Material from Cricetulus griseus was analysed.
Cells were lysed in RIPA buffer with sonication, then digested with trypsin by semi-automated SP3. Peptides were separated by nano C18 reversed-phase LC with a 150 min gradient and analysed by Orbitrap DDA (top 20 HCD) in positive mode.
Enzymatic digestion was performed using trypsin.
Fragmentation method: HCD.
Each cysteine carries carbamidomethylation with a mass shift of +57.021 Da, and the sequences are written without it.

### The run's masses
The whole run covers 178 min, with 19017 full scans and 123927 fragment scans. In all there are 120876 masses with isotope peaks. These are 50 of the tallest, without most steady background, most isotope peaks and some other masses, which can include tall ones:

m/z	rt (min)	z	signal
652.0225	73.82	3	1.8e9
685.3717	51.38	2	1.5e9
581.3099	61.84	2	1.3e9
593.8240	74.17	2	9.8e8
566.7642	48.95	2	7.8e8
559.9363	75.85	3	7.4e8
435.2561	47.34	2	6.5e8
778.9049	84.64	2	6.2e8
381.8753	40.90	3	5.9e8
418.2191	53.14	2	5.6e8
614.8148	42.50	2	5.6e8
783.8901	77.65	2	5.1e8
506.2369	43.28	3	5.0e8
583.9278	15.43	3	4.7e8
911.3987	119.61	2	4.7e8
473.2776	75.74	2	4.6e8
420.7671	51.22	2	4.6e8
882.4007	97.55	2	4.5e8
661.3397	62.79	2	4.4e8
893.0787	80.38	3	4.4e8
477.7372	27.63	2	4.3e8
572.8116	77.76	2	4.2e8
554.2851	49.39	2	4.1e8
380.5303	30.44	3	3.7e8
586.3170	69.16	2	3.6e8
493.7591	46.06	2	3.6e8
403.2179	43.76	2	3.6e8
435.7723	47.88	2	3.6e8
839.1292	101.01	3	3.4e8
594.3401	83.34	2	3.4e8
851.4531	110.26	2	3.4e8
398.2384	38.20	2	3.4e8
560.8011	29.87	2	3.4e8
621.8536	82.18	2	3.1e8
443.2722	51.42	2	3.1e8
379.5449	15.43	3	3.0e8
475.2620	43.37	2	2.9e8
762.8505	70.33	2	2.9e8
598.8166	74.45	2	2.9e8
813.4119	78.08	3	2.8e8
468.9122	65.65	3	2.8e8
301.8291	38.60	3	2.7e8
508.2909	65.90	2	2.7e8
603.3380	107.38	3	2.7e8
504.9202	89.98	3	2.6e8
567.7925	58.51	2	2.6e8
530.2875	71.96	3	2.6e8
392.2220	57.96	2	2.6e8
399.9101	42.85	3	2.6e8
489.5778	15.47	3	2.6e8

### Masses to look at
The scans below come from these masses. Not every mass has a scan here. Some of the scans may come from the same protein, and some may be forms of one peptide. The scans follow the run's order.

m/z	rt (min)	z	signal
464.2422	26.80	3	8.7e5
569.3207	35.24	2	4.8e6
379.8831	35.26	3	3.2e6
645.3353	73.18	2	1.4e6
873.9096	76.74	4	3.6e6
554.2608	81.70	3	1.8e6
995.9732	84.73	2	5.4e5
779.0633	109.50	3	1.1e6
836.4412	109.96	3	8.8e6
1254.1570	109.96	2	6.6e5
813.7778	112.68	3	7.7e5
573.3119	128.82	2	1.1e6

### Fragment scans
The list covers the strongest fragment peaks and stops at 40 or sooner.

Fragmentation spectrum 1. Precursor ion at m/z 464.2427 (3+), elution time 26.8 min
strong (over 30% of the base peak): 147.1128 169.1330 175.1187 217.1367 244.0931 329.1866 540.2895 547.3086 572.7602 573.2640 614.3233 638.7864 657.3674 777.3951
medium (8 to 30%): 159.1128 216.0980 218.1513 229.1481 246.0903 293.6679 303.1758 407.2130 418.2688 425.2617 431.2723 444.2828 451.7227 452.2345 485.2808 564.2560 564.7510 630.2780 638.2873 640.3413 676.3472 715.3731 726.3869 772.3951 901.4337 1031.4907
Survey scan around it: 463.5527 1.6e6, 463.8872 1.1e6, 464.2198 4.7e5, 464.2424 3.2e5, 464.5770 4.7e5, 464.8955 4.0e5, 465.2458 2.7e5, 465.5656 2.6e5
Sequences that fit:
1) LRNTETEESLAK (confidence 99%)
Source protein: Guanylate kinase (I79_010131, G3HHM7)
Assignments: {"y(1)": 147.1128, "y(2)": 218.1513, "y(4)": 418.2688, "y(5)": 547.3086, "y(6)": 676.3472, "y(7)": 777.3951, "b(4)": 485.2808, "b(5)": 614.3233, "b(6)": 715.3731}
Probable co-eluting peptide: IMNEEDPEKQR (3+, m/z 463.55): y(1) 175.1187, y(2) 303.1758, y(3) 431.2723, y(5) 657.3674, y(6) 772.3951, y(7) 901.4337

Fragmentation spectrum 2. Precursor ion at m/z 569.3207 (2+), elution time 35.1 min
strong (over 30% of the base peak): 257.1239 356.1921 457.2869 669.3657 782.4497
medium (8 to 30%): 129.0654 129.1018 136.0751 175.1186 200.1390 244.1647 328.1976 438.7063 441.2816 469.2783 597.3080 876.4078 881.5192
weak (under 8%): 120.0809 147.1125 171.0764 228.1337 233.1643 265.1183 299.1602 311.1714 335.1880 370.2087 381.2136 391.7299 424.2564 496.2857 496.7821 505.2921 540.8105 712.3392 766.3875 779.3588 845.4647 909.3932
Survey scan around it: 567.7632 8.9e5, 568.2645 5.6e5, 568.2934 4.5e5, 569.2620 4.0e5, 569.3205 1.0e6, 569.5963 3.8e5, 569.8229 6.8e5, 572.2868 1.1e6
Sequences that fit:
1) GAQVLPDPGKR (confidence 99%)
Source protein: MKI67 FHA domain-interacting nucleolar phosphoprotein (Nifk, G3H134)
Assignments: {"y(1)": 175.1186, "y(4)": 457.2869, "y(6)": 669.3657, "y(6)^2+": 335.1880, "y(7)": 782.4497, "y(7)^2+": 391.7299, "y(8)": 881.5192, "y(9)^2+": 505.2921, "y(10)^2+": 540.8105, "b(2)": 129.0654, "b(3)": 257.1239, "b(4)": 356.1921, "b(5)": 469.2783, "y(9)-H2O^2+": 496.2857, "y(9)-NH3^2+": 496.7821, "a(4)": 328.1976, "a(5)": 441.2816, "int. QV-CO": 200.1390, "int. QV": 228.1337}

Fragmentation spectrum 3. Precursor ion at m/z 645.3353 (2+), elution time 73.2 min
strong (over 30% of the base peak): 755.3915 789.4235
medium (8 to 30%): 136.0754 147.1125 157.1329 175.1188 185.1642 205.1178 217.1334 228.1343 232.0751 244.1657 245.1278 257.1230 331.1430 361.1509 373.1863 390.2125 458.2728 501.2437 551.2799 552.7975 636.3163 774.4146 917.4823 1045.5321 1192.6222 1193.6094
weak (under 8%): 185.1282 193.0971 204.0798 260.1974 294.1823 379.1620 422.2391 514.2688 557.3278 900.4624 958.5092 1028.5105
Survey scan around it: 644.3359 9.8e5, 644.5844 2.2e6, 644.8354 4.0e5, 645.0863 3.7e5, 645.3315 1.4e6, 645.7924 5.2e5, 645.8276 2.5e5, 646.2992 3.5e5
Sequences that fit:
1) PFQQPSFPSVR (confidence 99%)
Source protein: MKI67 FHA domain-interacting nucleolar phosphoprotein (Nifk, G3H134)
Assignments: {"y(1)": 175.1188, "y(4)": 458.2728, "y(7)": 789.4235, "y(8)": 917.4823, "y(9)": 1045.5321, "b(2)": 245.1278, "b(3)": 373.1863, "b(4)": 501.2437, "y(8)-NH3": 900.4624, "y(9)-NH3": 1028.5105, "y(9)-H2O^2+": 514.2688, "a(2)": 217.1334, "int. QQ": 257.1230}

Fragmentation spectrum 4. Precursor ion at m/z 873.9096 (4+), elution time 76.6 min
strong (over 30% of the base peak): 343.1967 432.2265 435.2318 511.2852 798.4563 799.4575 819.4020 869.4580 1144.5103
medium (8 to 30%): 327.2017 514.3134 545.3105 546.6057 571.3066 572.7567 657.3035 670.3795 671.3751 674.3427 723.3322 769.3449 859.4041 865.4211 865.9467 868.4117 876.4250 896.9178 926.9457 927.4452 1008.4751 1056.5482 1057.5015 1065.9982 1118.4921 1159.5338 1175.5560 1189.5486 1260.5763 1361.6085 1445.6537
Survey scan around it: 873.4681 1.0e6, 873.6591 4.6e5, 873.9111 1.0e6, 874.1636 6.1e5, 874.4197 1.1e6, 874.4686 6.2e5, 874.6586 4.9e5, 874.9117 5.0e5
Sequences that fit:
1) LNVFKNDQDTWDYTNPNLSGQGDPGSNPNKR selected as M+1 (confidence 90%)
Source protein: Heterogeneous nuclear ribonucleoprotein L isoform X2 (Hnrnpl, A0A9J7JXV1)
Assignments: {"y(4)": 514.3134, "y(8)": 869.4580, "y(8)^2+": 435.2318, "y(13)^2+": 657.3035, "y(16)^2+": 819.4020, "y(16)^3+": 546.6057, "y(17)^2+": 876.4250, "y(18)^2+": 926.9457, "y(19)^2+": 1008.4751, "y(20)^2+": 1065.9982, "y(26)^2+": 1445.6537, "b(3)": 327.2017, "b(10)": 1175.5560, "b(9)-NH3": 1057.5015, "y(18)^2+ 13C": 927.4452}

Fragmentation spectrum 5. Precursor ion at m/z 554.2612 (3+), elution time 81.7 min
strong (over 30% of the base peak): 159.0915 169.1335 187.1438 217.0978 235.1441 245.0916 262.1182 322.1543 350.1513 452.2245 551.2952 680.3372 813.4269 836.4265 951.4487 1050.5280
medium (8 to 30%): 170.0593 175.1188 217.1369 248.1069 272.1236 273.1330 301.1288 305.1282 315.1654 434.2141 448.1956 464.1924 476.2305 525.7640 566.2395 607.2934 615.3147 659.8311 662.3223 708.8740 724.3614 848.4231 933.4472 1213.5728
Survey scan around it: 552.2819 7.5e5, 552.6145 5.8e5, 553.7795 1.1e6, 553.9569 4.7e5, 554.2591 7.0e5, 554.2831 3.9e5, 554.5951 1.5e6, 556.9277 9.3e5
Sequences that fit:
1) HYYFVTREMMQR (confidence 99%)
Source protein: Guanylate kinase (I79_010131, G3HHM7)
Assignments: {"y(1)": 175.1188, "y(3)": 434.2141, "y(7)": 951.4487, "y(7)^2+": 476.2305, "y(8)": 1050.5280, "y(8)^2+": 525.7640, "b(2)": 301.1288, "b(3)": 464.1924, "y(7)-H2O": 933.4472, "a(2)": 273.1330}

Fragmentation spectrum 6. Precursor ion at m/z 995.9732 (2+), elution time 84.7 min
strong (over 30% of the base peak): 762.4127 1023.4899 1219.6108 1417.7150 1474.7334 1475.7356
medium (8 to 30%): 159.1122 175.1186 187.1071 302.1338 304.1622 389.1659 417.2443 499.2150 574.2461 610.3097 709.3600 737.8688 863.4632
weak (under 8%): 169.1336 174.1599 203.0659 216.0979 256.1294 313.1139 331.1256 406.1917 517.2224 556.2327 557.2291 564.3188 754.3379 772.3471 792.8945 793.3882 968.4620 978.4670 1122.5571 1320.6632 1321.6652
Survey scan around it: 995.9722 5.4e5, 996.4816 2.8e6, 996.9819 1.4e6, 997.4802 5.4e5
Sequences that fit:
1) SVDSQGPTPVCTPTFLER (confidence 99%)
Source protein: MKI67 FHA domain-interacting nucleolar phosphoprotein (Nifk, G3H134)
Assignments: {"y(1)": 175.1186, "y(2)": 304.1622, "y(3)": 417.2443, "y(4)": 564.3188, "y(6)": 762.4127, "y(7)": 863.4632, "y(8)": 1023.4899, "y(9)": 1122.5571, "y(10)": 1219.6108, "y(10)^2+": 610.3097, "y(11)": 1320.6632, "y(12)": 1417.7150, "y(12)^2+": 709.3600, "y(13)": 1474.7334, "y(13)^2+": 737.8688, "b(2)": 187.1071, "b(3)": 302.1338, "b(4)": 389.1659, "b(5)": 517.2224, "b(6)": 574.2461, "b(8)": 772.3471, "b(10)": 968.4620, "y(14)-H2O^2+": 792.8945, "y(14)-NH3^2+": 793.3882, "b(5)-H2O": 499.2150, "b(6)-H2O": 556.2327, "b(8)-H2O": 754.3379, "a(2)": 159.1122, "int. DS": 203.0659, "int. SQ": 216.0979, "int. GPT": 256.1294, "int. DSQ-H2O": 313.1139, "int. DSQ": 331.1256, "y(11) 13C": 1321.6652, "y(13) 13C": 1475.7356}

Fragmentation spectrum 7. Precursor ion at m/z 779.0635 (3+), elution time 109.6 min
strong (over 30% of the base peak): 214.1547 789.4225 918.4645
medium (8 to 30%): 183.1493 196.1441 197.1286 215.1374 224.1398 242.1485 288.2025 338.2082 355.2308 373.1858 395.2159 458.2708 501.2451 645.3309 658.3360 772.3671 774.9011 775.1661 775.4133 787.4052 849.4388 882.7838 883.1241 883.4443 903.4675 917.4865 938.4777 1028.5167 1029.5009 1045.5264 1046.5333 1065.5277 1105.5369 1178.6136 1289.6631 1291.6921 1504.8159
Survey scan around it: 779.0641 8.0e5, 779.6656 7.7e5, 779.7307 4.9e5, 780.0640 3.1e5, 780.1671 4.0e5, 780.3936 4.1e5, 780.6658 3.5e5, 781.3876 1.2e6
Compared with scan 3, this peptide measures about 1045.51 Da heavier. Recurring here: scan 3's y(4), y(7), y(8) and y(9).
Sequences that fit:
1) ELFKEWNVPFQQPSFPSVR (confidence 90%)
Source protein: MKI67 FHA domain-interacting nucleolar phosphoprotein (Nifk, G3H134)
Assignments: {"y(4)": 458.2708, "y(7)": 789.4225, "y(7)^2+": 395.2159, "y(8)": 917.4865, "y(9)": 1045.5264, "y(11)": 1289.6631, "y(11)^2+": 645.3309, "b(8)": 1046.5333, "b(8)-H2O": 1028.5167, "b(8)-NH3": 1029.5009, "a(2)": 215.1374, "int. PFQ": 373.1858, "int. PFQQ": 501.2451}

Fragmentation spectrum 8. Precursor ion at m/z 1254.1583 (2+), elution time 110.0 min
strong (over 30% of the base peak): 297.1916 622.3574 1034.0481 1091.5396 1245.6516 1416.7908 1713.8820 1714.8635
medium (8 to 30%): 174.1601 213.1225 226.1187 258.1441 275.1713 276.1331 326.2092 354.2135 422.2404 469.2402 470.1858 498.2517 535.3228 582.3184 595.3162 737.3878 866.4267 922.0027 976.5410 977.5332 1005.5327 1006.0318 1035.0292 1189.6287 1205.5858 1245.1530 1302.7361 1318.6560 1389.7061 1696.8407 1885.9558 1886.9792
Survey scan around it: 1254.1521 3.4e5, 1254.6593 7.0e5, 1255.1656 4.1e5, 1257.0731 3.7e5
Sequences that fit:
1) [+42.0106]-AVLDGPAKPNLALNPQEDSLFQK (confidence 99%)
Source protein: MKI67 FHA domain-interacting nucleolar phosphoprotein (Nifk, G3H134)
Assignments: {"y(2)": 275.1713, "y(3)": 422.2404, "y(4)": 535.3228, "y(5)": 622.3574, "y(6)": 737.3878, "y(7)": 866.4267, "y(9)": 1091.5396, "y(10)": 1205.5858, "y(11)": 1318.6560, "y(12)": 1389.7061, "y(15)": 1713.8820, "y(19)^2+": 1034.0481, "b(2)": 213.1225, "b(3)": 326.2092, "b(5)": 498.2517, "b(6)": 595.3162, "b(10)": 1005.5327, "b(13)": 1302.7361, "b(14)": 1416.7908, "b(18)": 1885.9558, "y(2)-NH3": 258.1441, "y(15)-NH3": 1696.8407, "b(20)-NH3^2+": 1035.0292, "precursor-H2O^2+": 1245.1530, "precursor-NH3^2+": 1245.6516, "int. PQ": 226.1187, "int. FQ": 276.1331, "int. PAK": 297.1916, "int. GPAK": 354.2135, "int. PQED": 470.1858}

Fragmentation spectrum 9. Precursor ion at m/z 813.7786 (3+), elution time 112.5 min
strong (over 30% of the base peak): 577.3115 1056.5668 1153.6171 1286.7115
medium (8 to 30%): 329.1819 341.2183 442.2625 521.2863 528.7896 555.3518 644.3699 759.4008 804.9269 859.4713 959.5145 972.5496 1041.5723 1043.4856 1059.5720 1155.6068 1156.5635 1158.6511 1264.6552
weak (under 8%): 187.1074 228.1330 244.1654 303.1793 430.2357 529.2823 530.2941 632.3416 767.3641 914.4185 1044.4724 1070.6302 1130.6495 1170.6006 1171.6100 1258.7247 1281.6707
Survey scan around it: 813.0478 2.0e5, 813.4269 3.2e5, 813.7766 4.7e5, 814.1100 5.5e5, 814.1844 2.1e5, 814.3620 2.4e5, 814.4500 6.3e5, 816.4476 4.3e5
Sequences that fit:
1) TDLRPIYISVQPPSLDVLEQR (confidence 99%)
Source protein: Guanylate kinase (I79_010131, G3HHM7)
Assignments: {"y(2)": 303.1793, "y(5)": 644.3699, "y(6)": 759.4008, "y(8)": 959.5145, "y(9)": 1056.5668, "y(9)^2+": 528.7896, "y(10)": 1153.6171, "y(10)^2+": 577.3115, "y(11)": 1281.6707, "b(7)": 859.4713, "b(7)^2+": 430.2357, "b(8)": 972.5496, "b(9)": 1059.5720, "b(9)^2+": 530.2941, "b(10)": 1158.6511, "b(11)": 1286.7115, "y(11)-NH3": 1264.6552, "y(11)-H2O^2+": 632.3416, "b(9)-H2O": 1041.5723, "b(9)-H2O^2+": 521.2863, "a(10)": 1130.6495, "int. SV": 187.1074, "int. VQ": 228.1330}

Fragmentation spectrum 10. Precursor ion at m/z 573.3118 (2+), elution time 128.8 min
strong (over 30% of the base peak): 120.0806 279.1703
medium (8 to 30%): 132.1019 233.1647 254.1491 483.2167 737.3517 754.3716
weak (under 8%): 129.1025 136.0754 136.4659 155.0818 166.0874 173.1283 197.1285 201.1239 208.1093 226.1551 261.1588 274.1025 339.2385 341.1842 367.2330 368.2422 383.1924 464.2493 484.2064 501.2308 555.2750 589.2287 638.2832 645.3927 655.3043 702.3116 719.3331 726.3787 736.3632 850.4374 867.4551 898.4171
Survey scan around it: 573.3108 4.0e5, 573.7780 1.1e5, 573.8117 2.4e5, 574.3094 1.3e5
Sequences that fit:
1) EGSLNPGVIFL (confidence 99%)
Source protein: MKI67 FHA domain-interacting nucleolar phosphoprotein (Nifk, G3H134)
Assignments: {"y(1)": 132.1019, "y(2)": 279.1703, "y(6)": 645.3927, "b(3)": 274.1025, "b(5)": 501.2308, "b(7)": 655.3043, "b(8)": 754.3716, "b(9)": 867.4551, "y(2)-H2O": 261.1588, "b(5)-H2O": 483.2167, "b(5)-NH3": 484.2064, "b(7)-NH3": 638.2832, "b(8)-H2O": 736.3632, "b(8)-NH3": 737.3517, "b(9)-NH3": 850.4374, "a(8)": 726.3787, "int. PG": 155.0818, "int. SL-CO": 173.1283, "int. SL": 201.1239, "int. PGV": 254.1491, "int. PGVI": 367.2330, "Imm-F": 120.0806}

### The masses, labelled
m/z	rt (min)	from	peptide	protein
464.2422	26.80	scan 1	LRNTETEESLAK	Guanylate kinase (G3HHM7)
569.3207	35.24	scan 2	GAQVLPDPGKR	Nifk
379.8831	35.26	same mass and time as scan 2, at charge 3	GAQVLPDPGKR	Nifk
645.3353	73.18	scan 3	PFQQPSFPSVR	Nifk
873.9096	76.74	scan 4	LNVFKNDQDTWDYTNPNLSGQGDPGSNPNKR selected as M+1	Hnrnpl
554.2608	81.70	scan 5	HYYFVTREMMQR	Guanylate kinase (G3HHM7)
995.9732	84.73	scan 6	SVDSQGPTPVCTPTFLER	Nifk
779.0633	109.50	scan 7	ELFKEWNVPFQQPSFPSVR	Nifk
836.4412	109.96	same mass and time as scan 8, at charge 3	[+42.0106]-AVLDGPAKPNLALNPQEDSLFQK	Nifk
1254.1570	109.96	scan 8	[+42.0106]-AVLDGPAKPNLALNPQEDSLFQK	Nifk
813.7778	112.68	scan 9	TDLRPIYISVQPPSLDVLEQR	Guanylate kinase (G3HHM7)
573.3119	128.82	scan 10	EGSLNPGVIFL	Nifk

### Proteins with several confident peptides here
- Scans 1, 5 and 9: 3 peptides of Guanylate kinase (I79_010131, G3HHM7). These scans cover residues 38-49, 99-119 and 122-133 of its 210 residues.
- Scans 2, 3, 6, 7, 8 and 10: 6 peptides of MKI67 FHA domain-interacting nucleolar phosphoprotein (Nifk, G3H134). These scans cover residues 2-24, 39-49, 129-147, 213-223 and 254-271 of its 321 residues.